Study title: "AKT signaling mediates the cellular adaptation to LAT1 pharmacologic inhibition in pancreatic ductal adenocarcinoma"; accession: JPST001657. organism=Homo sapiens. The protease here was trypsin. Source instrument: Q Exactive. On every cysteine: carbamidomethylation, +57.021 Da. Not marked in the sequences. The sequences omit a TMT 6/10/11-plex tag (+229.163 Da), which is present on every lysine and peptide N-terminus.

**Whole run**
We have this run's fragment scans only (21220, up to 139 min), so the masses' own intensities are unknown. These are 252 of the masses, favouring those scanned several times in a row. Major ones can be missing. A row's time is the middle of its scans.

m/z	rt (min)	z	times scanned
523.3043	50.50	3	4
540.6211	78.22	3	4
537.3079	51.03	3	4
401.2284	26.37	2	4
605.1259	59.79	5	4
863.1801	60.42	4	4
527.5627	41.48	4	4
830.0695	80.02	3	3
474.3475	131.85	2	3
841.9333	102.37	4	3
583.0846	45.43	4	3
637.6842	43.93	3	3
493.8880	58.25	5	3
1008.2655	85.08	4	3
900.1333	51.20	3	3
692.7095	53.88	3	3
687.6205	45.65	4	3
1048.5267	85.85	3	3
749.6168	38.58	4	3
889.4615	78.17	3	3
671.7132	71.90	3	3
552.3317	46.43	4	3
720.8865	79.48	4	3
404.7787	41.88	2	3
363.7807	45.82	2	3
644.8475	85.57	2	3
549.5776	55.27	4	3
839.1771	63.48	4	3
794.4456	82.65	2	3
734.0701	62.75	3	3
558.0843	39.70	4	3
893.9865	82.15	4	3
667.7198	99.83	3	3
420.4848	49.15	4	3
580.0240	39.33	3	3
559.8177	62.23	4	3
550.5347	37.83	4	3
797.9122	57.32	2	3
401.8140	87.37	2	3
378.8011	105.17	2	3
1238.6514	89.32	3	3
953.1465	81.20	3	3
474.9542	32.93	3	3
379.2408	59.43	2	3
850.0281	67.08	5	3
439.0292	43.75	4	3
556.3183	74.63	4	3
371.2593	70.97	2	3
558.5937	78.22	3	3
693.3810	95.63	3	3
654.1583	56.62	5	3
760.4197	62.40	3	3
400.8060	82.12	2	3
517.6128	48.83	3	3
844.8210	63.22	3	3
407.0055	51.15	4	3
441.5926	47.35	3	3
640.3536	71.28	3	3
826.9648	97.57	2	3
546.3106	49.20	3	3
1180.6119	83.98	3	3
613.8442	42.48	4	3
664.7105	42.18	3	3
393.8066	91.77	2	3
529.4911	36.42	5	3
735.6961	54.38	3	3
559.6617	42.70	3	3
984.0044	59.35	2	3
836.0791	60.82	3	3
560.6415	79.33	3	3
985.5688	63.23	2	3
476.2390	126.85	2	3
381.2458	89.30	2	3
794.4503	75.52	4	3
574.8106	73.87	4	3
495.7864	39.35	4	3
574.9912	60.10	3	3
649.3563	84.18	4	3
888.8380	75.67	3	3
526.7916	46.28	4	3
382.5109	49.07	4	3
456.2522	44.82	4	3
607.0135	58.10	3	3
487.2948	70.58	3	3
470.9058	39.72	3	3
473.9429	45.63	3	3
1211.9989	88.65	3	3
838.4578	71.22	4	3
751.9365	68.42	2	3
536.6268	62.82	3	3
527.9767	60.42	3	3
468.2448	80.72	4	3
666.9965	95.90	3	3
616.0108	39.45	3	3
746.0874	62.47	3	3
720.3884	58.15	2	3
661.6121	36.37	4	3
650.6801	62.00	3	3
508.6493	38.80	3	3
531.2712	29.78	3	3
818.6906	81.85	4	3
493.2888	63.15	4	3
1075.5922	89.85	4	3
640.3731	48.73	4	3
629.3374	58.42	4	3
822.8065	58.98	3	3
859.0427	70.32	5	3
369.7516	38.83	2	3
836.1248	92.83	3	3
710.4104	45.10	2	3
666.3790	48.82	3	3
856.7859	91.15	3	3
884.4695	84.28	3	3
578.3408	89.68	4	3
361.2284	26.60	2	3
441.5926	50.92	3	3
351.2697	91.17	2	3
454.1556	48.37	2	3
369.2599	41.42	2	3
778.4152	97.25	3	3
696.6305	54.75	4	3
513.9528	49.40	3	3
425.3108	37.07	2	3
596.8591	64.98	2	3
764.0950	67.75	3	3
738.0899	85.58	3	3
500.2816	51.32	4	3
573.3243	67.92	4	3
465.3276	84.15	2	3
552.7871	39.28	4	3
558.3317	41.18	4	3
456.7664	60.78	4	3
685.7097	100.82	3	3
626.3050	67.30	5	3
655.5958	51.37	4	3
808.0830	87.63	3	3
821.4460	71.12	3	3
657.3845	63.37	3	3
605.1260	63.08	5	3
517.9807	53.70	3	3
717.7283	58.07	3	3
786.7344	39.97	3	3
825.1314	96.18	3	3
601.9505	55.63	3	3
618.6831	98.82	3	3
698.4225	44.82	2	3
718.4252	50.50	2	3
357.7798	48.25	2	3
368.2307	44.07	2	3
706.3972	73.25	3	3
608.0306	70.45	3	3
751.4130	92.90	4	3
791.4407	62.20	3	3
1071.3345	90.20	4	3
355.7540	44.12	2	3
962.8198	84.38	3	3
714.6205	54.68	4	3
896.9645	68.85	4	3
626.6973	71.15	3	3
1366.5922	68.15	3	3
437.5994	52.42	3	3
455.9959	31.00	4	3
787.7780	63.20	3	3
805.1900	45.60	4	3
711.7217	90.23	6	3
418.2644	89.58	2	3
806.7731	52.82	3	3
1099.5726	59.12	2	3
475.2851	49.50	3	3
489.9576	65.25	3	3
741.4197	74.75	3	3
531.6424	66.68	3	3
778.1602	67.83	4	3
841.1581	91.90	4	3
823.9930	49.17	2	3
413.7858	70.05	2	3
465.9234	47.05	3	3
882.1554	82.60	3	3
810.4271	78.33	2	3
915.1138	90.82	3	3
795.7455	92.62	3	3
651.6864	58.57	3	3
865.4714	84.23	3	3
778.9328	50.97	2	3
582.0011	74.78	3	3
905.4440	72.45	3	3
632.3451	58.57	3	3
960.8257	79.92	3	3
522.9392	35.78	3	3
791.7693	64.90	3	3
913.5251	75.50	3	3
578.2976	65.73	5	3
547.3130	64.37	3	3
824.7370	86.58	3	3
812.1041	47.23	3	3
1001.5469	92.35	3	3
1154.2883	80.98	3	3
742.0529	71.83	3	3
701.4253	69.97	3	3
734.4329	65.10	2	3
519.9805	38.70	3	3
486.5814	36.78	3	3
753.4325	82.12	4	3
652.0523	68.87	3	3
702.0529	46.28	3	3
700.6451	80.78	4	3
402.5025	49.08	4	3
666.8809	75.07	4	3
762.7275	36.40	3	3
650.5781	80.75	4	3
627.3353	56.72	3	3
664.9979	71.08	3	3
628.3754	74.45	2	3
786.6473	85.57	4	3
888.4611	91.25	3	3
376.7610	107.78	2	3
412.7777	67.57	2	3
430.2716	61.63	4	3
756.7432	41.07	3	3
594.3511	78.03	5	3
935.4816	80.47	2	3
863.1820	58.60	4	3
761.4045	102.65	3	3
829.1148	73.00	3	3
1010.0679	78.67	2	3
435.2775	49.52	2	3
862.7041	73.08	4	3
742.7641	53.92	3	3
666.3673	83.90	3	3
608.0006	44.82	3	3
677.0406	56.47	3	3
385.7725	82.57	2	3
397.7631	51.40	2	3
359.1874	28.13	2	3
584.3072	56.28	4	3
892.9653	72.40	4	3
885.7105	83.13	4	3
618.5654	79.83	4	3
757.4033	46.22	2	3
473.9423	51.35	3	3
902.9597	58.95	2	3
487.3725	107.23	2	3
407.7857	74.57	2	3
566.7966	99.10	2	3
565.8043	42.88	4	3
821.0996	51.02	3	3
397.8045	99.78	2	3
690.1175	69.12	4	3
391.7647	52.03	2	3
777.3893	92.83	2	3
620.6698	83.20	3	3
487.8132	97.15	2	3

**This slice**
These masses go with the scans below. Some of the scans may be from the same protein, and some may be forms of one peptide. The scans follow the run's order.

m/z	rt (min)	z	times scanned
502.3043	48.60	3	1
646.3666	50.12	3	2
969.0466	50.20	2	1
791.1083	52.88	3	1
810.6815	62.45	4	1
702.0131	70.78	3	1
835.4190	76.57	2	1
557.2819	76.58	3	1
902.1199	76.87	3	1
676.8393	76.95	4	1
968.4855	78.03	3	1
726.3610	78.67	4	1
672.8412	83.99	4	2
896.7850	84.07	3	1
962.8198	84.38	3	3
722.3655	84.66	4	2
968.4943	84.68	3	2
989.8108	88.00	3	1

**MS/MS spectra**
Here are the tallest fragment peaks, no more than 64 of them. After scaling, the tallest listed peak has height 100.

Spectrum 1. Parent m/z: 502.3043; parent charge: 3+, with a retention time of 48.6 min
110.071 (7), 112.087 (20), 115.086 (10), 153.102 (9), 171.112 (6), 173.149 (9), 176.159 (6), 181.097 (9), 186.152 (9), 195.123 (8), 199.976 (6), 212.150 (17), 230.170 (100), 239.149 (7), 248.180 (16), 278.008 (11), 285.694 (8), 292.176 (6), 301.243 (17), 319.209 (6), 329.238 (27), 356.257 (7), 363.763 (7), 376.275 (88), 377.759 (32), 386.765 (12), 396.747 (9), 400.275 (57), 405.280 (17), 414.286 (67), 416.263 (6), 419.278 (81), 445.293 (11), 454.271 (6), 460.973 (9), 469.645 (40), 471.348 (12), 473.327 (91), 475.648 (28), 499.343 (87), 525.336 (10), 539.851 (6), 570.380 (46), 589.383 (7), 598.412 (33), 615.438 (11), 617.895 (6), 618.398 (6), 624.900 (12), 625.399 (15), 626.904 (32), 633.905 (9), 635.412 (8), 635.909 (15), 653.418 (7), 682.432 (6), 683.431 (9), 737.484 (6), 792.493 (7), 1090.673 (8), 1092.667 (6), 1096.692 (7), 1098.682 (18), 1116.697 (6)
Fragment matches:
- 112.087: immonium R-NH3
- 171.112: internal-AV
- 230.170: whole tag
- 285.694: y3^2
- 301.243: a1
- 329.238: b1
- 376.275: y1
- 377.759: b5^2
- 400.275: b2
- 419.278: b6-H3PO4^2
- 469.645: precursor-H3PO4^3
- 471.348: a3
- 473.327: y2
- 499.343: b3
- 539.851: y8-H3PO4^2
- 570.380: y3
- 598.412: b4
- 653.418: y4-H3PO4
- 737.484: b5-NH3
Best hit: VAVVRT[Phospho]PPK
Confidence in the match: secure
Protein: Microtubule-associated protein tau (MAPT, P10636)

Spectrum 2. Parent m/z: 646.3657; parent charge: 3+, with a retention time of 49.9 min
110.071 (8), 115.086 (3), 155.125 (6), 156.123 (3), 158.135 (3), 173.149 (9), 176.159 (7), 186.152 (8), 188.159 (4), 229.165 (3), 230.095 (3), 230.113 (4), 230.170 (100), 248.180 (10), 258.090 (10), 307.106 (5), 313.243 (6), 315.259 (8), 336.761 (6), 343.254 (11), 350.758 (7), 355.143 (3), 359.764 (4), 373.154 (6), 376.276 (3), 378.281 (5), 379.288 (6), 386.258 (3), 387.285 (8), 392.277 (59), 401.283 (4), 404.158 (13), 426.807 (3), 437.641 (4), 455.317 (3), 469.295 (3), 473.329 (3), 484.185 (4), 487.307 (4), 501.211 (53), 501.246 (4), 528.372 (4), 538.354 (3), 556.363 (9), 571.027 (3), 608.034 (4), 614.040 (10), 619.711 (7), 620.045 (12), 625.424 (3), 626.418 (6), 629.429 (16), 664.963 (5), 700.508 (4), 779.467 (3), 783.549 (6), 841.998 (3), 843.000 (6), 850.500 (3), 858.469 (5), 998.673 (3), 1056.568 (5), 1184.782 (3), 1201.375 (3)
Fragment matches:
- 230.170: whole tag
- 307.106: y2
- 315.259: a1
- 343.254: b1
- 350.758: b2^2
- 355.143: internal-PPC
- 392.277: b3-H3PO4^2
- 404.158: y3
- 484.185: y4-NH3
- 501.211: y4
- 538.354: internal-PTK-H2O
- 556.363: internal-PTK
- 700.508: b2
- 783.549: b3-H3PO4
- 858.469: y5
- 1056.568: y7
Best hit: LKT[Phospho]PTKPPCQ
Confidence in the match: secure
Protein: E1A-binding protein p400 (EP400, Q96L91)

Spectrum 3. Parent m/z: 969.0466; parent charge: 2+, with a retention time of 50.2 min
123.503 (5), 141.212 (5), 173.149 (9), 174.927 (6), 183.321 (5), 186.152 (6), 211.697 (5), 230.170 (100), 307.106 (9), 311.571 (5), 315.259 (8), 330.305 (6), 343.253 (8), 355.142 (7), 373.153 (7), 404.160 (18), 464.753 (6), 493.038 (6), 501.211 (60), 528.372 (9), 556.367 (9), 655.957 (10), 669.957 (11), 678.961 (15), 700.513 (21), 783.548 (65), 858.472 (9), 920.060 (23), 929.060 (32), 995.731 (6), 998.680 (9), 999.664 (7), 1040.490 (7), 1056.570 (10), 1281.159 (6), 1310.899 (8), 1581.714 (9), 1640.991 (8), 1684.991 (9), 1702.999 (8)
The same neutral mass as scan 2, at another charge and at about the same time. The peaks in common include that scan's b1, b2, y2, y3, y4, y5 and y7.
Fragment matches:
- 230.170: whole tag
- 307.106: y2
- 315.259: a1
- 343.253: b1
- 355.142: internal-PPC
- 404.160: y3
- 501.211: y4
- 556.367: internal-PTK
- 669.957: b6-H3PO4^2
- 700.513: b2
- 783.548: b3-H3PO4
- 858.472: y5
- 920.060: precursor-H3PO4^2
- 1056.570: y7
Best hit: LKT[Phospho]PTKPPCQ
Confidence in the match: secure
Protein: E1A-binding protein p400 (EP400, Q96L91)

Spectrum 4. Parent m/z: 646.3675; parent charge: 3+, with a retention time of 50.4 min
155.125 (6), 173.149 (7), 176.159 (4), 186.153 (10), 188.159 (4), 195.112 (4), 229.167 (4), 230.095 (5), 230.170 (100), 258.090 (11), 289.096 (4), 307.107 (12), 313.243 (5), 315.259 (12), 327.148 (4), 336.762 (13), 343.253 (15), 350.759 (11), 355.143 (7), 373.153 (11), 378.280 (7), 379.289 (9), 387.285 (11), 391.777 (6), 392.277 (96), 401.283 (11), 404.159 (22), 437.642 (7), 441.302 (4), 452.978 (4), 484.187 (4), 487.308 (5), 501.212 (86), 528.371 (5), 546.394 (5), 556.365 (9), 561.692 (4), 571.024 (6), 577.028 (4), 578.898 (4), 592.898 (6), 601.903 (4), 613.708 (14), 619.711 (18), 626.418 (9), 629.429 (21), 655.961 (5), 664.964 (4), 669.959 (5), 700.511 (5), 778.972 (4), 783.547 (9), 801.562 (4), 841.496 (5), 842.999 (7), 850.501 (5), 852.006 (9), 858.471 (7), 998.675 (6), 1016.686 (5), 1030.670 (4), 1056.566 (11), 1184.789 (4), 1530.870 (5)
The same neutral mass as scan 3, at another charge and at about the same time. Shared peaks include that scan's b1, b2, y2, y3, y4, y5 and y7.
Fragment matches:
- 195.112: internal-PP
- 230.095: internal-PC-CO
- 230.170: whole tag
- 258.090: internal-PC
- 289.096: y2-H2O
- 307.107: y2
- 315.259: a1
- 343.253: b1
- 350.759: b2^2
- 355.143: internal-PPC
- 392.277: b3-H3PO4^2
- 404.159: y3
- 484.187: y4-NH3
- 501.212: y4
- 556.365: internal-PTK
- 613.708: precursor-H3PO4^3
- 669.959: b6-H3PO4^2
- 700.511: b2
- 783.547: b3-H3PO4
- 858.471: y5
- 1056.566: y7
Best hit: LKT[Phospho]PTKPPCQ
Confidence in the match: probable
Protein: E1A-binding protein p400 (EP400, Q96L91)

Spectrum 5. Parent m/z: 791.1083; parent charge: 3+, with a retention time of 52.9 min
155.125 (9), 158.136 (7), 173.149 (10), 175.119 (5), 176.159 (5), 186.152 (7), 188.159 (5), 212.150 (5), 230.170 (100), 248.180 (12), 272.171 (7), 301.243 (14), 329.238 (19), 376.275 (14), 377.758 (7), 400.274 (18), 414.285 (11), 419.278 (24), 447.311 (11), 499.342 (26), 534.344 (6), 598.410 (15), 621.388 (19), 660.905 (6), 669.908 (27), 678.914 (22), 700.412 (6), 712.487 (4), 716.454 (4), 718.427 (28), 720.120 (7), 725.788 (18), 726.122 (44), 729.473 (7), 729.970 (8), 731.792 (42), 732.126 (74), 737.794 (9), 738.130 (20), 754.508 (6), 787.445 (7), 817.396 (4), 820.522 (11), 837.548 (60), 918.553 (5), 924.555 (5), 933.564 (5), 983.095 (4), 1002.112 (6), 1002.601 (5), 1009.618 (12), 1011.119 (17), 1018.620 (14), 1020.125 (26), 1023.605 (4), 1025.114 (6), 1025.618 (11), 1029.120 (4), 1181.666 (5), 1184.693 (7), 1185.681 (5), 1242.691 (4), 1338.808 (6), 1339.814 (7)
Relative to scan 1, this peptide measures about 866.41 Da heavier. Recurring here: scan 1's b1, b2, b3, b4, b5^2 and y1.
Fragment matches:
- 230.170: whole tag
- 301.243: a1
- 329.238: b1
- 376.275: y1
- 377.758: b5^2
- 400.274: b2
- 419.278: b6-H3PO4^2
- 447.311: y2
- 499.342: b3
- 534.344: y3
- 598.410: b4
- 669.908: y9-H3PO4^2
- 700.412: y5-H2O
- 718.427: y5
- 754.508: b5
- 787.445: y6-H3PO4
- 837.548: b6-H3PO4
- 1242.691: y7
- 1338.808: y9-H3PO4
- 1339.814: y9-H3PO4 isotope
Best hit: VAVVRT[Phospho]PPKS[Phospho]PSSAK
Confidence in the match: secure
Protein: Microtubule-associated protein tau (MAPT, P10636)

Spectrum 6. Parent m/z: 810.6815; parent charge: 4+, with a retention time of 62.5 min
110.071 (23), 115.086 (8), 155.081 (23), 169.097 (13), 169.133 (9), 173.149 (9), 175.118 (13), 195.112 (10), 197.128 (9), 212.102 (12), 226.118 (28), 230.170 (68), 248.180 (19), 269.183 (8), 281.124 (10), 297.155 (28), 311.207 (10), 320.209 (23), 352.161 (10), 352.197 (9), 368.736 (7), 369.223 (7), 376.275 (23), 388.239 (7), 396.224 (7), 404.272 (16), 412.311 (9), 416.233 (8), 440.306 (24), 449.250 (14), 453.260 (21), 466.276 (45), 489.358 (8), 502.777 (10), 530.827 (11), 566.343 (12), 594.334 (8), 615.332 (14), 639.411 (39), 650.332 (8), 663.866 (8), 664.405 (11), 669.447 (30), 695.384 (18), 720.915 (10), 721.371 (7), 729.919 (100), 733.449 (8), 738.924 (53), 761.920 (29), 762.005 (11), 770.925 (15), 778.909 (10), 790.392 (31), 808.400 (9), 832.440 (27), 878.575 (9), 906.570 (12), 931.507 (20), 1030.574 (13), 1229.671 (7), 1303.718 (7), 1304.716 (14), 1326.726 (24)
Fragment matches:
- 110.071: immonium H
- 175.118: y1
- 212.102: internal-PGG
- 226.118: internal-APG
- 230.170: whole tag
- 297.155: internal-PAQ
- 320.209: b4-H3PO4^2
- 352.197: y3-NH3
- 368.736: b5-H3PO4^2
- 369.223: y3
- 396.224: internal-PAQV
- 449.250: y4-NH3
- 466.276: y4
- 502.777: b7^2
- 530.827: b9-H3PO4^2
- 566.343: b10-H3PO4^2
- 594.334: y5
- 615.332: b10^2
- 639.411: b4-H3PO4
- 663.866: y12^2
- 695.384: y6
- 832.440: y7
- 906.570: b7-H3PO4
- 931.507: y8
- 1030.574: y9
- 1326.726: y12
Best hit: RLAS[Phospho]PVAPGALTTPGGSAPAQVVHTQPPPR
Confidence in the match: probable
Protein: E1A-binding protein p400 (EP400, Q96L91)

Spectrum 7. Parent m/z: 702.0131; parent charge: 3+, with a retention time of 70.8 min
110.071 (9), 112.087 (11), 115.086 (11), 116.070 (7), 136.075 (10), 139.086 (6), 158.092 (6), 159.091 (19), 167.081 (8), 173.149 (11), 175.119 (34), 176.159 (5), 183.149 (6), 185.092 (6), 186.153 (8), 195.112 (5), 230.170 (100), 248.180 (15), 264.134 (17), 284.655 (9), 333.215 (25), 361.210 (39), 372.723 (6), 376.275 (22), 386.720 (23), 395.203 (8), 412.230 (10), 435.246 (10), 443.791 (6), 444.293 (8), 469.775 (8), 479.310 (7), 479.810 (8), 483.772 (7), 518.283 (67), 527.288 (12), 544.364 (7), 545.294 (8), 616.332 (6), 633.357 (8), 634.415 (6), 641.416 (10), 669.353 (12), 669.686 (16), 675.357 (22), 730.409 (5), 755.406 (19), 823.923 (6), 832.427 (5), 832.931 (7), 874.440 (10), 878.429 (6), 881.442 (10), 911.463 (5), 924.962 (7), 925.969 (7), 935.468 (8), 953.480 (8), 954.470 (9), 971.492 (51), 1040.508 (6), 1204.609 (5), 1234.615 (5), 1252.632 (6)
Fragment matches:
- 112.087: immonium R-NH3
- 158.092: y1-NH3
- 159.091: immonium W
- 167.081: internal-PS-H2O
- 175.119: y1
- 185.092: internal-PS
- 195.112: internal-PP
- 230.170: whole tag
- 333.215: a1
- 361.210: b1
- 386.720: b5^2
- 412.230: internal-PSAR
- 435.246: b6^2
- 483.772: b7^2
- 518.283: b8-H3PO4^2
- 527.288: b3-H2O
- 545.294: b3
- 616.332: b4
- 669.353: precursor-H3PO4^3
- 669.686: precursor-H3PO4^3 isotope
- 755.406: b5-NH3
- 874.440: y7
- 953.480: y8-H2O
- 954.470: y8-NH3
- 971.492: y8
- 1040.508: y9-H3PO4
- 1234.615: y11-H3PO4
Best hit: MPSARPPS[Phospho]PPLSSWER
Confidence in the match: secure
Protein: Kinesin-like protein KIF1C (KIF1C, O43896)

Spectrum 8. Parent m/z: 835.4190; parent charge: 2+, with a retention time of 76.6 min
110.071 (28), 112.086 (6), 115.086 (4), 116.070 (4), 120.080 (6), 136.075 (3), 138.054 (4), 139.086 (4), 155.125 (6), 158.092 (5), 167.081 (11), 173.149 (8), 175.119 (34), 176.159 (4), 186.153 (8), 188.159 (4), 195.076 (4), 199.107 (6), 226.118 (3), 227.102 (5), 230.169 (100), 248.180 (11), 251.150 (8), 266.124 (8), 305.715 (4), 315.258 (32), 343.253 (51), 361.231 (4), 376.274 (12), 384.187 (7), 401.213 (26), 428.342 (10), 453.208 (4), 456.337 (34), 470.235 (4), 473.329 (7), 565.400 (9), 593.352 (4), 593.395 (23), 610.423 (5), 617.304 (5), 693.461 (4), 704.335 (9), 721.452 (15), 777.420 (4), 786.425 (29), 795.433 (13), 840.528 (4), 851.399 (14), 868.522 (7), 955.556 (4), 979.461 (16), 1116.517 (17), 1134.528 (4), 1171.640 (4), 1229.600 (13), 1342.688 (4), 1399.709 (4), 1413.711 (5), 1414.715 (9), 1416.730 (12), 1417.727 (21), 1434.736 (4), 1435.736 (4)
Fragment matches:
- 110.071: immonium H
- 112.086: immonium R-NH3
- 120.080: immonium F
- 158.092: y1-NH3
- 175.119: y1
- 199.107: internal-PE-CO
- 227.102: internal-PE
- 230.169: whole tag
- 251.150: internal-LH
- 266.124: internal-HQ
- 315.258: a1
- 343.253: b1
- 384.187: y3-NH3
- 401.213: y3
- 428.342: a2
- 456.337: b2
- 470.235: y4-H3PO4
- 565.400: a3
- 593.395: b3
- 617.304: y5-H3PO4
- 693.461: a4
- 704.335: y6-H3PO4
- 721.452: b4
- 786.425: precursor-H3PO4^2
- 840.528: a5
- 851.399: y7-H3PO4
- 868.522: b5
- 955.556: b6
- 979.461: y8-H3PO4
- 1116.517: y9-H3PO4
- 1171.640: b8-H3PO4
- 1229.600: y10-H3PO4
Best hit: LLHQFSFS[Phospho]PER
Confidence in the match: secure
Protein: Anaphase-promoting complex subunit 2 (ANAPC2, Q9UJX6)

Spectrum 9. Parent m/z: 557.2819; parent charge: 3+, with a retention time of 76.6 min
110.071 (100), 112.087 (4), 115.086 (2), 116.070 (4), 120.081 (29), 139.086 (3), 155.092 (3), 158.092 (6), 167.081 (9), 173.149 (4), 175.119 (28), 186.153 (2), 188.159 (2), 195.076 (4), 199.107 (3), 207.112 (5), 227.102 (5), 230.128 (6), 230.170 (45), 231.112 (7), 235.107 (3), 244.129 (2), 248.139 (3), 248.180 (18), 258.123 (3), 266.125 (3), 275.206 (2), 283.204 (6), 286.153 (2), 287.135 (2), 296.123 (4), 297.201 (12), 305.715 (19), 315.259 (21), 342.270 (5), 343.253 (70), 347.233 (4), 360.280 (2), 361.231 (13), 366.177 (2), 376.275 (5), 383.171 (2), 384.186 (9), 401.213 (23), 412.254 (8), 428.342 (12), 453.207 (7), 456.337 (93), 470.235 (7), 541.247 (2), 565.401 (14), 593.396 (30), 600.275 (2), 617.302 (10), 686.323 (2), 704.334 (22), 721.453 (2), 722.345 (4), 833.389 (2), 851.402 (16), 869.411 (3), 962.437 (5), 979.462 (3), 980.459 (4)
Same neutral mass as scan 8, in a different charge state and at about the same time. Recurring here: that scan's b1, b2, b3, b4, y1 and y3.
Fragment matches:
- 110.071: immonium H
- 112.087: immonium R-NH3
- 120.081: immonium F
- 158.092: y1-NH3
- 175.119: y1
- 199.107: internal-PE-CO
- 207.112: internal-FS-CO
- 227.102: internal-PE
- 230.170: whole tag
- 235.107: internal-FS
- 266.125: internal-HQ
- 286.153: y2-H2O
- 287.135: y2-NH3
- 297.201: b3^2
- 315.259: a1
- 343.253: b1
- 361.231: b4^2
- 384.186: y3-NH3
- 401.213: y3
- 428.342: a2
- 456.337: b2
- 470.235: y4-H3PO4
- 565.401: a3
- 593.396: b3
- 617.302: y5-H3PO4
- 704.334: y6-H3PO4
- 721.453: b4
- 851.402: y7-H3PO4
- 979.462: y8-H3PO4
- 980.459: y8-H3PO4 isotope
Best hit: LLHQFSFS[Phospho]PER
Confidence in the match: secure
Protein: Anaphase-promoting complex subunit 2 (ANAPC2, Q9UJX6)

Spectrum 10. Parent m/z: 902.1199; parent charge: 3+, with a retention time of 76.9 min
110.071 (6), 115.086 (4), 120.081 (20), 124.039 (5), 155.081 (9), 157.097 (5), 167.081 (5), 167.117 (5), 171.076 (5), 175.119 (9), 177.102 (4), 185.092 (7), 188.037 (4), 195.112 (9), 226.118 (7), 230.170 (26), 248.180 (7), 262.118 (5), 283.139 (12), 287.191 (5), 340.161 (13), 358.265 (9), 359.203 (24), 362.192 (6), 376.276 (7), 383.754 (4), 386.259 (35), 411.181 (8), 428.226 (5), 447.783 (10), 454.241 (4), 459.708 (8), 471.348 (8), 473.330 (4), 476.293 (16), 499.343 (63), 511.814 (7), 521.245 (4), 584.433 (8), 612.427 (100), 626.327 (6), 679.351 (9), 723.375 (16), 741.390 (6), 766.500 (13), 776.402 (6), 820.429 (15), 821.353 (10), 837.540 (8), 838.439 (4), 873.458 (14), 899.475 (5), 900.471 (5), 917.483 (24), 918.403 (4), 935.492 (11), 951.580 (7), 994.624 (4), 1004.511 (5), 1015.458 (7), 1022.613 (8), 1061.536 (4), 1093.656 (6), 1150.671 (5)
Fragment matches:
- 120.081: immonium F
- 155.081: internal-PG
- 157.097: internal-SP-CO
- 167.081: internal-SP-H2O
- 167.117: internal-PP-CO
- 175.119: y1
- 185.092: internal-SP
- 195.112: internal-PP
- 226.118: internal-PGA
- 230.170: whole tag
- 262.118: internal-GFG
- 283.139: internal-PGAG
- 287.191: b1
- 340.161: internal-PGAGG
- 358.265: a2
- 359.203: y3
- 362.192: y7-H3PO4^2
- 386.259: b2
- 411.181: y7^2
- 428.226: y4-H3PO4
- 459.708: y8^2
- 471.348: a3
- 499.343: b3
- 584.433: a4
- 612.427: b4
- 626.327: y6-H3PO4
- 723.375: y7-H3PO4
- 766.500: b6
- 820.429: y8-H3PO4
- 821.353: y7
- 837.540: b7
- 917.483: y9-H3PO4
- 918.403: y8
- 951.580: b9
- 994.624: a10
- 1004.511: y10-H3PO4
- 1015.458: y9
- 1022.613: b10
- 1093.656: b11
- 1150.671: b12
Best hit: GVLLPGAGGAAGFGM[Oxidation]TSPPPPTS[Phospho]PSR
Confidence in the match: secure
Protein: E1A-binding protein p400 (EP400, Q96L91) (or a close relative)

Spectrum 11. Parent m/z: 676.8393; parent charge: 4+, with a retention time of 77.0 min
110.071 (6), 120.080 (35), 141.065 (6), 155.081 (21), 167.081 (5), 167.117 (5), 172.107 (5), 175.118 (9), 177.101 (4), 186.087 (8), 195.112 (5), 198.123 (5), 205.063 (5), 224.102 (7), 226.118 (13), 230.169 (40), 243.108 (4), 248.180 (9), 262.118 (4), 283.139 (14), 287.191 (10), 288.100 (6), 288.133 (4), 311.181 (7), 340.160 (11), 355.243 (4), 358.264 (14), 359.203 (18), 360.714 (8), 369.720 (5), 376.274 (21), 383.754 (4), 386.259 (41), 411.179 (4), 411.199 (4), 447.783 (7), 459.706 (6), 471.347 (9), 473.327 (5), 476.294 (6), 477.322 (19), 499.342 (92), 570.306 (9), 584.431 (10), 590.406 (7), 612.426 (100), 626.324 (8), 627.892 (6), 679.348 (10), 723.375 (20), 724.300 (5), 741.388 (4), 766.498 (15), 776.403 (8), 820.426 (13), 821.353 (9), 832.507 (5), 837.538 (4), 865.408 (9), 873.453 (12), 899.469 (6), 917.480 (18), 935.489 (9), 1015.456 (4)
Same neutral mass as scan 10, at another charge and at about the same time. Recurring here: scan 10's b6, b7, y1, y3, y7, y7^2, y8^2 and y9.
Fragment matches:
- 120.080: immonium F
- 155.081: internal-PG
- 167.117: internal-PP-CO
- 175.118: y1
- 186.087: internal-GAG
- 195.112: internal-PP
- 205.063: internal-GM[Oxidation]
- 226.118: internal-PGA
- 230.169: whole tag
- 243.108: internal-GAGG
- 262.118: internal-GFG
- 283.139: internal-PGAG
- 287.191: b1
- 340.160: internal-PGAGG
- 358.264: a2
- 359.203: y3
- 386.259: b2
- 411.179: y7^2
- 411.199: internal-PGAGGA
- 459.706: y8^2
- 471.347: a3
- 499.342: b3
- 584.431: a4
- 612.426: b4
- 626.324: y6-H3PO4
- 723.375: y7-H3PO4
- 724.300: y6
- 766.498: b6
- 820.426: y8-H3PO4
- 821.353: y7
- 837.538: b7
- 917.480: y9-H3PO4
- 1015.456: y9
Best hit: GVLLPGAGGAAGFGM[Oxidation]TSPPPPTS[Phospho]PSR
Confidence in the match: favoured
Also possible: GVLLPGAGGAAGFGM[Oxidation]TSPPPPT[Phospho]SPSR (outside chance)
The doubt is over which residue is modified.
Protein: E1A-binding protein p400 (EP400, Q96L91) (or a close relative)

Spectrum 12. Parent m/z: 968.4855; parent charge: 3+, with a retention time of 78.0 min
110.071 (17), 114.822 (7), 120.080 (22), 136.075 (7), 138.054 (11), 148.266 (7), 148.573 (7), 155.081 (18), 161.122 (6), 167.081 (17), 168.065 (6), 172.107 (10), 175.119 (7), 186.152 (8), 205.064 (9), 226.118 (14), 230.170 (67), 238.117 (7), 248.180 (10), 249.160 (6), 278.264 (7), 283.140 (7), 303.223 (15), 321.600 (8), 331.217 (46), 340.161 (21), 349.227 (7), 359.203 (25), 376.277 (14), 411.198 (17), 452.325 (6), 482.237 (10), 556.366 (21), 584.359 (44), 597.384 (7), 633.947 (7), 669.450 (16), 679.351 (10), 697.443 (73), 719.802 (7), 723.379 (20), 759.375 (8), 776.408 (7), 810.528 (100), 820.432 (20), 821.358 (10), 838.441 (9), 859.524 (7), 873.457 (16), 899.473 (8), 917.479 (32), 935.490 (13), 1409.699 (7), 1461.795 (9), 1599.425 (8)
Fragment matches:
- 120.080: immonium F
- 155.081: internal-PG
- 175.119: y1
- 205.064: internal-GM[Oxidation]
- 226.118: internal-PGA
- 230.170: whole tag
- 283.140: internal-PGAG
- 303.223: a1
- 331.217: b1
- 340.161: internal-PGAGG
- 359.203: y3
- 411.198: internal-PGAGGA
- 556.366: a4
- 584.359: b4
- 669.450: a5
- 697.443: b5
- 723.379: y7-H3PO4
- 810.528: b6
- 820.432: y8-H3PO4
- 821.358: y7
- 917.479: y9-H3PO4
- 935.490: precursor-H3PO4^3
Best hit: TPGVLLPGAGGAAGFGM[Oxidation]TSPPPPTS[Phospho]PSR via the M+1 peak
Confidence in the match: favoured
Also possible: TPGVLLPGAGGAAGFGM[Oxidation]TSPPPPT[Phospho]SPSR via the M+1 peak (outside chance); TPGVLLPGAGGAAGFGM[Oxidation]TS[Phospho]PPPPTSPSR via the M+1 peak (outside chance)
The doubt is over which residue is modified.
Protein: E1A-binding protein p400 (EP400, Q96L91) (or a close relative)

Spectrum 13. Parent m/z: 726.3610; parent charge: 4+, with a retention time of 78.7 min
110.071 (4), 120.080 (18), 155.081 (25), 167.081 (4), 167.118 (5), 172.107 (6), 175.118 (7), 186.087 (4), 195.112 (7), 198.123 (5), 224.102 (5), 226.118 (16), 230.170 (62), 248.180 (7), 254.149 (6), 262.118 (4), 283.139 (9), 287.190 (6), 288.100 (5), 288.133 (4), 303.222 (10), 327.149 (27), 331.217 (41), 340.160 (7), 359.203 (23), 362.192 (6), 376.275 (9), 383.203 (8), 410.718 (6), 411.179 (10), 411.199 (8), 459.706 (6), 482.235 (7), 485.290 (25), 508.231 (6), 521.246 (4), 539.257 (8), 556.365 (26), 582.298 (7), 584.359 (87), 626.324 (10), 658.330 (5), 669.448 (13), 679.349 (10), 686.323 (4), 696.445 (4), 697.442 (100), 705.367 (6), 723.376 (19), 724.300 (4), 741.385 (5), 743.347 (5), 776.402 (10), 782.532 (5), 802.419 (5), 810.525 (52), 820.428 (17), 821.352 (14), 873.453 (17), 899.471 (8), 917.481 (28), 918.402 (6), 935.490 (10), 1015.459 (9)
Relative to scan 10, this peptide measures about 198.08 Da heavier. Shared peaks include scan 10's y1, y3, y7, y7^2, y8, y8^2 and y9.
Fragment matches:
- 120.080: immonium F
- 155.081: internal-PG
- 167.118: internal-PP-CO
- 175.118: y1
- 186.087: internal-GAG
- 195.112: internal-PP
- 226.118: internal-PGA
- 230.170: whole tag
- 254.149: internal-PGV
- 262.118: internal-GFG
- 283.139: internal-PGAG
- 303.222: a1
- 331.217: b1
- 340.160: internal-PGAGG
- 359.203: y3
- 362.192: y7-H3PO4^2
- 410.718: y8-H3PO4^2
- 411.179: y7^2
- 411.199: internal-PGAGGA
- 459.706: y8^2
- 485.290: b3
- 508.231: y9^2
- 556.365: a4
- 584.359: b4
- 626.324: y6-H3PO4
- 669.448: a5
- 697.442: b5
- 723.376: y7-H3PO4
- 724.300: y6
- 782.532: a6
- 810.525: b6
- 820.428: y8-H3PO4
- 821.352: y7
- 917.481: y9-H3PO4
- 918.402: y8
- 1015.459: y9
Best hit: TPGVLLPGAGGAAGFGM[Oxidation]TSPPPPTS[Phospho]PSR
Confidence in the match: favoured
Also possible: TPGVLLPGAGGAAGFGM[Oxidation]TSPPPPT[Phospho]SPSR (outside chance)
The doubt is over which residue is modified.
Protein: E1A-binding protein p400 (EP400, Q96L91) (or a close relative)

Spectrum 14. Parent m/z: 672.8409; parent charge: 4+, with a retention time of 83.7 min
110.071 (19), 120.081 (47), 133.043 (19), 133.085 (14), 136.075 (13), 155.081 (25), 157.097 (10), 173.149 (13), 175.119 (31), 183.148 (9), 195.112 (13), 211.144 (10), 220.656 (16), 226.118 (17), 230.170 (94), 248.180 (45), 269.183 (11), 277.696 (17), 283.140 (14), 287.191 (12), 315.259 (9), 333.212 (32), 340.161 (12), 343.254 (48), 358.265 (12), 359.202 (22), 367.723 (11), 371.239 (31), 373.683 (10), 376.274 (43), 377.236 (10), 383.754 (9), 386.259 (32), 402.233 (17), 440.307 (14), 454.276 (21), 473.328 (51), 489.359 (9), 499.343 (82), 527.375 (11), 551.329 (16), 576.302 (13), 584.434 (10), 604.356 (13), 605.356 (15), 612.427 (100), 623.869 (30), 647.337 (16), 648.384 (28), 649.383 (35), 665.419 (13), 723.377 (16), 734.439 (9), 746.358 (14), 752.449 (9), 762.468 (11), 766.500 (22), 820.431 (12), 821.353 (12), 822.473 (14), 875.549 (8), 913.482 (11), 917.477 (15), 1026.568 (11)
Compared with scan 10, the neutral mass is about 16.00 Da lighter. Recurring here: that scan's b1, b2, b3, b4, b6, y1, y3 and y7.
Fragment matches:
- 120.081: immonium F
- 175.119: y1
- 226.118: internal-PGA
- 230.170: whole tag
- 283.140: internal-PGAG
- 287.191: b1
- 340.161: internal-PGAGG
- 358.265: a2
- 359.202: y3
- 386.259: b2
- 499.343: b3
- 584.434: a4
- 612.427: b4
- 723.377: y7-H3PO4
- 766.500: b6
- 820.431: y8-H3PO4
- 821.353: y7
- 917.477: y9-H3PO4
Best hit: GVLLPGAGGAAGFGMTSPPPPTS[Phospho]PSR
Confidence in the match: favoured
Also possible: GVLLPGAGGAAGFGMTSPPPPT[Phospho]SPSR (outside chance)
The doubt is over which residue is modified.
Protein: E1A-binding protein p400 (EP400, Q96L91) (or a close relative)

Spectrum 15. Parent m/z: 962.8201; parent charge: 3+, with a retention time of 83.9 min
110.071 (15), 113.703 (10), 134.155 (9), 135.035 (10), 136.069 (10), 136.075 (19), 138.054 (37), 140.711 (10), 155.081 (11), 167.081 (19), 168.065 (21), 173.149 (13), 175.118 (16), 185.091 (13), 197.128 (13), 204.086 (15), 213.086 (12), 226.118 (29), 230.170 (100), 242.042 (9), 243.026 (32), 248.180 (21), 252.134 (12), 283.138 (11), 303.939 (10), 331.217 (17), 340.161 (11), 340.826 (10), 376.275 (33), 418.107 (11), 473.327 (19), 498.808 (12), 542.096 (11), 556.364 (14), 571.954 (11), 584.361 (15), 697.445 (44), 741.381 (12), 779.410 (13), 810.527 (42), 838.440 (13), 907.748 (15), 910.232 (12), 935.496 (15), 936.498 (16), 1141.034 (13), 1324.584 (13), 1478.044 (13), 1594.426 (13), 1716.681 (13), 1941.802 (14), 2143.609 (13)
Fragment matches:
- 175.118: y1
- 230.170: whole tag
- 331.217: b1
- 556.364: a4
- 584.361: b4
- 697.445: b5
- 741.381: y7
- 810.527: b6
- 838.440: y8
- 935.496: y9
- 936.498: y9 isotope
Best hit: TPGVLLPGAGGAAGFGMTS[Phospho]PPPPTSPSR
Confidence in the match: favoured
Also possible: TPGVLLPGAGGAAGFGMT[Phospho]SPPPPTSPSR (outside chance)
The doubt is over which residue is modified.
Protein: E1A-binding protein p400 (EP400, Q96L91) (or a close relative)

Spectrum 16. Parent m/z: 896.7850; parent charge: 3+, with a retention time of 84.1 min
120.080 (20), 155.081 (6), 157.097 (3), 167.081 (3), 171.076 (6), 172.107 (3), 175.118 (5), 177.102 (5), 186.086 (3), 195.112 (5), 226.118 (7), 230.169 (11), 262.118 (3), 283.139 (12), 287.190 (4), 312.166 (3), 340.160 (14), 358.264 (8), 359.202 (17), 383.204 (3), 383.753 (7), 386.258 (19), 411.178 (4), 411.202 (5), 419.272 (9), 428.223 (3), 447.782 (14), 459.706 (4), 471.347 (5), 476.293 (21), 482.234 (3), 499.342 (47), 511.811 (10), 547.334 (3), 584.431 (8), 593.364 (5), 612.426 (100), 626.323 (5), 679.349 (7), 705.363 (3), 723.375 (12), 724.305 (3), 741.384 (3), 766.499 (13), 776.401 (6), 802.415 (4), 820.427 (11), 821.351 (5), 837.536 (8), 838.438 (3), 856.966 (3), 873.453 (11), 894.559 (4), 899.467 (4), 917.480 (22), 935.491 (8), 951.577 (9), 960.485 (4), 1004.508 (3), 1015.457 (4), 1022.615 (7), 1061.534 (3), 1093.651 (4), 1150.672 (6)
Relative to scan 10, the neutral mass is about 16.00 Da lighter. Shared peaks include that scan's b11, b12, y1, y3, y7, y7^2, y8^2 and y9.
Fragment matches:
- 120.080: immonium F
- 155.081: internal-PG
- 175.118: y1
- 186.086: internal-GAG
- 195.112: internal-PP
- 226.118: internal-PGA
- 230.169: whole tag
- 262.118: internal-GFG
- 283.139: internal-PGAG
- 287.190: b1
- 340.160: internal-PGAGG
- 358.264: a2
- 359.202: y3
- 386.258: b2
- 411.178: y7^2
- 428.223: y4-H3PO4
- 459.706: y8^2
- 471.347: a3
- 499.342: b3
- 584.431: a4
- 612.426: b4
- 626.323: y6-H3PO4
- 723.375: y7-H3PO4
- 724.305: y6
- 766.499: b6
- 820.427: y8-H3PO4
- 821.351: y7
- 837.536: b7
- 894.559: b8
- 917.480: y9-H3PO4
- 951.577: b9
- 1004.508: y10-H3PO4
- 1015.457: y9
- 1022.615: b10
- 1093.651: b11
- 1150.672: b12
Best hit: GVLLPGAGGAAGFGMTSPPPPTS[Phospho]PSR
Confidence in the match: probable
Protein: E1A-binding protein p400 (EP400, Q96L91) (or a close relative)

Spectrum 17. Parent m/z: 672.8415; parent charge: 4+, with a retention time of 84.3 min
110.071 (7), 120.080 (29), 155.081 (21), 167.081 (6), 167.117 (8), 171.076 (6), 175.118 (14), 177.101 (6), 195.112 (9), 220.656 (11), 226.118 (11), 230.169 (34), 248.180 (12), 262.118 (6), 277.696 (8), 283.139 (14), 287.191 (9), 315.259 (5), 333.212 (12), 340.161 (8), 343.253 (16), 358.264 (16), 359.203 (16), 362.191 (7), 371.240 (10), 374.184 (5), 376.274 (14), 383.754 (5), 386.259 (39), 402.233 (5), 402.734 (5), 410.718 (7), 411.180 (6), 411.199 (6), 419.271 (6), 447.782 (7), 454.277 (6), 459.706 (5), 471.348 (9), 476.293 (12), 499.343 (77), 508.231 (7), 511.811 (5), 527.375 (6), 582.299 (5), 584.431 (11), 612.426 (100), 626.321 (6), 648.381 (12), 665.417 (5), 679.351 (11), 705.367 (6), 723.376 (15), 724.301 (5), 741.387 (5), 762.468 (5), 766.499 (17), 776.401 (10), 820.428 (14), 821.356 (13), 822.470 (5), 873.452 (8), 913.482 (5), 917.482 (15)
Same neutral mass as scan 16, at another charge and at about the same time. Recurring here: that scan's b4, b6, y1, y3, y6, y7, y7^2 and y8^2.
Fragment matches:
- 120.080: immonium F
- 155.081: internal-PG
- 167.117: internal-PP-CO
- 175.118: y1
- 195.112: internal-PP
- 226.118: internal-PGA
- 230.169: whole tag
- 262.118: internal-GFG
- 283.139: internal-PGAG
- 287.191: b1
- 340.161: internal-PGAGG
- 358.264: a2
- 359.203: y3
- 362.191: y7-H3PO4^2
- 386.259: b2
- 410.718: y8-H3PO4^2
- 411.180: y7^2
- 411.199: internal-PGAGGA
- 459.706: y8^2
- 471.348: a3
- 499.343: b3
- 508.231: y9^2
- 584.431: a4
- 612.426: b4
- 626.321: y6-H3PO4
- 723.376: y7-H3PO4
- 724.301: y6
- 766.499: b6
- 820.428: y8-H3PO4
- 821.356: y7
- 917.482: y9-H3PO4
Best hit: GVLLPGAGGAAGFGMTSPPPPTS[Phospho]PSR
Confidence in the match: favoured
Also possible: GVLLPGAGGAAGFGMTSPPPPT[Phospho]SPSR (outside chance)
The doubt is over which residue is modified.
Protein: E1A-binding protein p400 (EP400, Q96L91) (or a close relative)

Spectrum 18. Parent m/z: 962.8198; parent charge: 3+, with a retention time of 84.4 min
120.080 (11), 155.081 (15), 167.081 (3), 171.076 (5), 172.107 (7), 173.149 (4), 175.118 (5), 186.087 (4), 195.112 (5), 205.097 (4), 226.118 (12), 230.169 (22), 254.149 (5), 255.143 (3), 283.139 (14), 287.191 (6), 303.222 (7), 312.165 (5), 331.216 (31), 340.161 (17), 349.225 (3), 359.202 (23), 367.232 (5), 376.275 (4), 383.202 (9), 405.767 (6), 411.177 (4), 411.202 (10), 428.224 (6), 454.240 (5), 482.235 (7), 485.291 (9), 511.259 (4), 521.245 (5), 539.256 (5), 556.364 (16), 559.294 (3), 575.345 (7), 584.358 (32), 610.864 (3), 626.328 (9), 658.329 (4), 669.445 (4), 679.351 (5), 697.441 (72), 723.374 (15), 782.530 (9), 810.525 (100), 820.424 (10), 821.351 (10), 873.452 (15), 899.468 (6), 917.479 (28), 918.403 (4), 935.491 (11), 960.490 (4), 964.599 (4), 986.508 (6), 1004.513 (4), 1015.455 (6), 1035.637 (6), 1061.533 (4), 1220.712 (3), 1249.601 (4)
Against scan 16, the neutral mass is about 198.10 Da heavier. The peaks in common include that scan's y1, y3, y7, y7^2 and y9. Moved by the same mass: that scan's b1 to 485.291 (b3 here), b2 to 584.358 (b4 here), b3 to 697.441 (b5 here), b4 to 810.525 (b6 here), b6 to 964.599 (b8 here).
Fragment matches:
- 120.080: immonium F
- 155.081: internal-PG
- 175.118: y1
- 186.087: internal-GAG
- 195.112: internal-PP
- 205.097: internal-GF
- 226.118: internal-PGA
- 230.169: whole tag
- 254.149: internal-PGV
- 283.139: internal-PGAG
- 303.222: a1
- 331.216: b1
- 340.161: internal-PGAGG
- 359.202: y3
- 367.232: internal-PGVL
- 411.177: y7^2
- 428.224: y4-H3PO4
- 485.291: b3
- 556.364: a4
- 584.358: b4
- 626.328: y6-H3PO4
- 669.445: a5
- 697.441: b5
- 723.374: y7-H3PO4
- 782.530: a6
- 810.525: b6
- 820.424: y8-H3PO4
- 821.351: y7
- 917.479: y9-H3PO4
- 918.403: y8
- 964.599: b8
- 1004.513: y10-H3PO4
- 1015.455: y9
- 1035.637: b9
- 1220.712: b12
Best hit: TPGVLLPGAGGAAGFGMTSPPPPTS[Phospho]PSR
Confidence in the match: secure
Protein: E1A-binding protein p400 (EP400, Q96L91) (or a close relative)

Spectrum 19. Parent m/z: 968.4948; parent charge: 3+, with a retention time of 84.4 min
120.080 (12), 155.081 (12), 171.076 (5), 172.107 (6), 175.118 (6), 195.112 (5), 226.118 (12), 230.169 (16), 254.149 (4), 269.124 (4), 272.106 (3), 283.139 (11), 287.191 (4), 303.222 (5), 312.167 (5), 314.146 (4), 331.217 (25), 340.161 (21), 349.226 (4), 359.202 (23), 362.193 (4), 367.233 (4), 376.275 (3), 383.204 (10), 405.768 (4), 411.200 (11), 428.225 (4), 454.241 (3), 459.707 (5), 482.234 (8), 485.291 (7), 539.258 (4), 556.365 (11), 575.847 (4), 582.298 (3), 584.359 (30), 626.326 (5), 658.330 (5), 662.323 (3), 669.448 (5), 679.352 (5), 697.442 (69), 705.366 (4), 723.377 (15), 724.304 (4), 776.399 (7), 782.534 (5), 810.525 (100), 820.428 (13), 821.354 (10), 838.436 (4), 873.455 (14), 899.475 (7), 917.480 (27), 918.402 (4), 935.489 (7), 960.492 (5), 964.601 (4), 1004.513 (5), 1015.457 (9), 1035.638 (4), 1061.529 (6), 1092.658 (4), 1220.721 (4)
Fragment matches:
- 120.080: immonium F
- 155.081: internal-PG
- 175.118: y1
- 195.112: internal-PP
- 226.118: internal-PGA
- 230.169: whole tag
- 254.149: internal-PGV
- 283.139: internal-PGAG
- 303.222: a1
- 331.217: b1
- 340.161: internal-PGAGG
- 359.202: y3
- 362.193: y7-H3PO4^2
- 367.233: internal-PGVL
- 411.200: internal-PGAGGA
- 428.225: y4-H3PO4
- 459.707: y8^2
- 485.291: b3
- 556.365: a4
- 584.359: b4
- 626.326: y6-H3PO4
- 669.448: a5
- 697.442: b5
- 723.377: y7-H3PO4
- 724.304: y6
- 782.534: a6
- 810.525: b6
- 820.428: y8-H3PO4
- 821.354: y7
- 917.480: y9-H3PO4
- 918.402: y8
- 935.489: precursor-H3PO4^3
- 964.601: b8
- 1004.513: y10-H3PO4
- 1015.457: y9
- 1035.638: b9
- 1092.658: b10
- 1220.721: b12
Best hit: TPGVLLPGAGGAAGFGM[Oxidation]TSPPPPTS[Phospho]PSR via the M+1 peak
Confidence in the match: probable
Protein: E1A-binding protein p400 (EP400, Q96L91) (or a close relative)

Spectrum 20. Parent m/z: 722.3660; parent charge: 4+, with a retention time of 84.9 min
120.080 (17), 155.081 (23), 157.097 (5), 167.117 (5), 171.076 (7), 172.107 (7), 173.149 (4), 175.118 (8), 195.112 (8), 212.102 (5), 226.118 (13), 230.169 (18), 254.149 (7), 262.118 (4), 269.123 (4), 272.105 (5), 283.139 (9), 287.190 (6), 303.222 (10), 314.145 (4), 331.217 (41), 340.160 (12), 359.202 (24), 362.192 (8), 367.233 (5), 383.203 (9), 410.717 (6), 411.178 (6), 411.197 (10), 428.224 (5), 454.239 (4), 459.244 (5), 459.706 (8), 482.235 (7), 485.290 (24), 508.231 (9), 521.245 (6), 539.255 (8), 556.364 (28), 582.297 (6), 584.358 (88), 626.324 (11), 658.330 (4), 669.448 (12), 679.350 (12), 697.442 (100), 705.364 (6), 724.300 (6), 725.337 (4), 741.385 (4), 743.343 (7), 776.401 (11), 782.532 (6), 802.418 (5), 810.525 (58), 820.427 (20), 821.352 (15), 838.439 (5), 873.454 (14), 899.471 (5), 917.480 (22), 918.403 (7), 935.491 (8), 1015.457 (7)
Same neutral mass as scan 18, at another charge. Recurring here: scan 18's b5, b6, y1, y3, y7, y7^2, y8 and y9.
Fragment matches:
- 120.080: immonium F
- 155.081: internal-PG
- 157.097: internal-GV
- 167.117: internal-PP-CO
- 175.118: y1
- 195.112: internal-PP
- 226.118: internal-PGA
- 230.169: whole tag
- 254.149: internal-PGV
- 262.118: internal-GFG
- 283.139: internal-PGAG
- 303.222: a1
- 331.217: b1
- 340.160: internal-PGAGG
- 359.202: y3
- 362.192: y7-H3PO4^2
- 367.233: internal-PGVL
- 410.717: y8-H3PO4^2
- 411.178: y7^2
- 411.197: internal-PGAGGA
- 428.224: y4-H3PO4
- 459.244: y9-H3PO4^2
- 459.706: y8^2
- 485.290: b3
- 508.231: y9^2
- 556.364: a4
- 584.358: b4
- 626.324: y6-H3PO4
- 669.448: a5
- 697.442: b5
- 724.300: y6
- 782.532: a6
- 810.525: b6
- 820.427: y8-H3PO4
- 821.352: y7
- 917.480: y9-H3PO4
- 918.403: y8
- 1015.457: y9
Best hit: TPGVLLPGAGGAAGFGMTSPPPPTS[Phospho]PSR
Confidence in the match: probable
Protein: E1A-binding protein p400 (EP400, Q96L91) (or a close relative)

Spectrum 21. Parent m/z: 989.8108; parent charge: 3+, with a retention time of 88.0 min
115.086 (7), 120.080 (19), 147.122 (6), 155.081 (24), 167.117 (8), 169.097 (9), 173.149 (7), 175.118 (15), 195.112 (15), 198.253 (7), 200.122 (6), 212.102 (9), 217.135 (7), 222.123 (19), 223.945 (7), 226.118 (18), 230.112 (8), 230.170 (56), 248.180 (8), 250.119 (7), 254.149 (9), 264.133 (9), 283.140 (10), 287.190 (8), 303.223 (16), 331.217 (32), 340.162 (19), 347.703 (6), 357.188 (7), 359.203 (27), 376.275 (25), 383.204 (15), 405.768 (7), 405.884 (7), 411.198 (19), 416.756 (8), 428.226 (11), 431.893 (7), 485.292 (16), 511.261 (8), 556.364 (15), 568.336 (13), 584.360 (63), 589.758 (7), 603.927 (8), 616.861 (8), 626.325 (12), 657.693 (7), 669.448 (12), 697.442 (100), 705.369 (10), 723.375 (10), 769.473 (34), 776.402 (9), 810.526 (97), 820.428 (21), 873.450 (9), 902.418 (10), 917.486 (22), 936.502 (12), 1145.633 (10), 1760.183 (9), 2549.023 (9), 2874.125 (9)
Fragment matches:
- 120.080: immonium F
- 155.081: internal-PG
- 167.117: internal-PP-CO
- 175.118: y1
- 195.112: internal-PP
- 226.118: internal-PGA
- 230.170: whole tag
- 254.149: internal-PGV
- 283.140: internal-PGAG
- 303.223: a1
- 331.217: b1
- 340.162: internal-PGAGG
- 359.203: y3
- 411.198: internal-PGAGGA
- 428.226: y4-H3PO4
- 485.292: b3
- 556.364: a4
- 584.360: b4
- 626.325: y6-H3PO4
- 669.448: a5
- 697.442: b5
- 723.375: y7-H3PO4
- 810.526: b6
- 820.428: y8-H3PO4
- 917.486: y9-H3PO4
Best hit: TPGVLLPGAGGAAGFGMTS[Phospho]PPPPTS[Phospho]PSR via the M+1 peak
Confidence in the match: favoured
Also possible: TPGVLLPGAGGAAGFGMT[Phospho]SPPPPTS[Phospho]PSR via the M+1 peak (outside chance)
The doubt is over which residue is modified.
Protein: E1A-binding protein p400 (EP400, Q96L91) (or a close relative)

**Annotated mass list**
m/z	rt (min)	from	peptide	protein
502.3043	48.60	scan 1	VAVVRT[Phospho]PPK	MAPT
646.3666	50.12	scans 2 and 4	LKT[Phospho]PTKPPCQ	EP400
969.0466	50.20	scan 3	LKT[Phospho]PTKPPCQ	EP400
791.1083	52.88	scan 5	VAVVRT[Phospho]PPKS[Phospho]PSSAK	MAPT
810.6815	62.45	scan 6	RLAS[Phospho]PVAPGALTTPGGSAPAQVVHTQPPPR	EP400
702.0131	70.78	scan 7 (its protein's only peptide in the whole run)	MPSARPPS[Phospho]PPLSSWER	KIF1C (rests on one peptide)
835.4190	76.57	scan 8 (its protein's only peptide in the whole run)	LLHQFSFS[Phospho]PER	ANAPC2 (rests on one peptide)
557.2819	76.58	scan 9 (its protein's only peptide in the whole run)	LLHQFSFS[Phospho]PER	ANAPC2 (rests on one peptide)
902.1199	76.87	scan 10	GVLLPGAGGAAGFGM[Oxidation]TSPPPPTS[Phospho]PSR	EP400 (or a close relative)
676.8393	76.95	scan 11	GVLLPGAGGAAGFGM[Oxidation]TSPPPPTS[Phospho]PSR (site uncertain)	EP400 (or a close relative)
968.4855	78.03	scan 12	TPGVLLPGAGGAAGFGM[Oxidation]TSPPPPTS[Phospho]PSR via the M+1 peak (site uncertain)	EP400 (or a close relative)
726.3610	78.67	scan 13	TPGVLLPGAGGAAGFGM[Oxidation]TSPPPPTS[Phospho]PSR (site uncertain)	EP400 (or a close relative)
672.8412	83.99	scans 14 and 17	GVLLPGAGGAAGFGMTSPPPPTS[Phospho]PSR (site uncertain)	EP400 (or a close relative)
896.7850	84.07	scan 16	GVLLPGAGGAAGFGMTSPPPPTS[Phospho]PSR	EP400 (or a close relative)
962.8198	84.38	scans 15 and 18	TPGVLLPGAGGAAGFGMTSPPPPTS[Phospho]PSR	EP400 (or a close relative)
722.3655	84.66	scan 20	TPGVLLPGAGGAAGFGMTSPPPPTS[Phospho]PSR	EP400 (or a close relative)
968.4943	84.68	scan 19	TPGVLLPGAGGAAGFGM[Oxidation]TSPPPPTS[Phospho]PSR via the M+1 peak	EP400 (or a close relative)
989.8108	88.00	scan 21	TPGVLLPGAGGAAGFGMTS[Phospho]PPPPTS[Phospho]PSR via the M+1 peak (site uncertain)	EP400 (or a close relative)

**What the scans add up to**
- Scans 1 and 5: 2 peptides of Microtubule-associated protein tau (MAPT, P10636). These scans cover residues 543-557 of its 758 residues.
- Scans 2, 3, 4, 6, 10, 11, 12, 13, 14, 15, 16, 17, 18, 19, 20 and 21: 4 peptides of E1A-binding protein p400 (EP400, Q96L91). These scans cover residues 297-324, 2653-2682 and 3150-3159 of its 3159 residues. 2 of the peptides could also come from a close relative.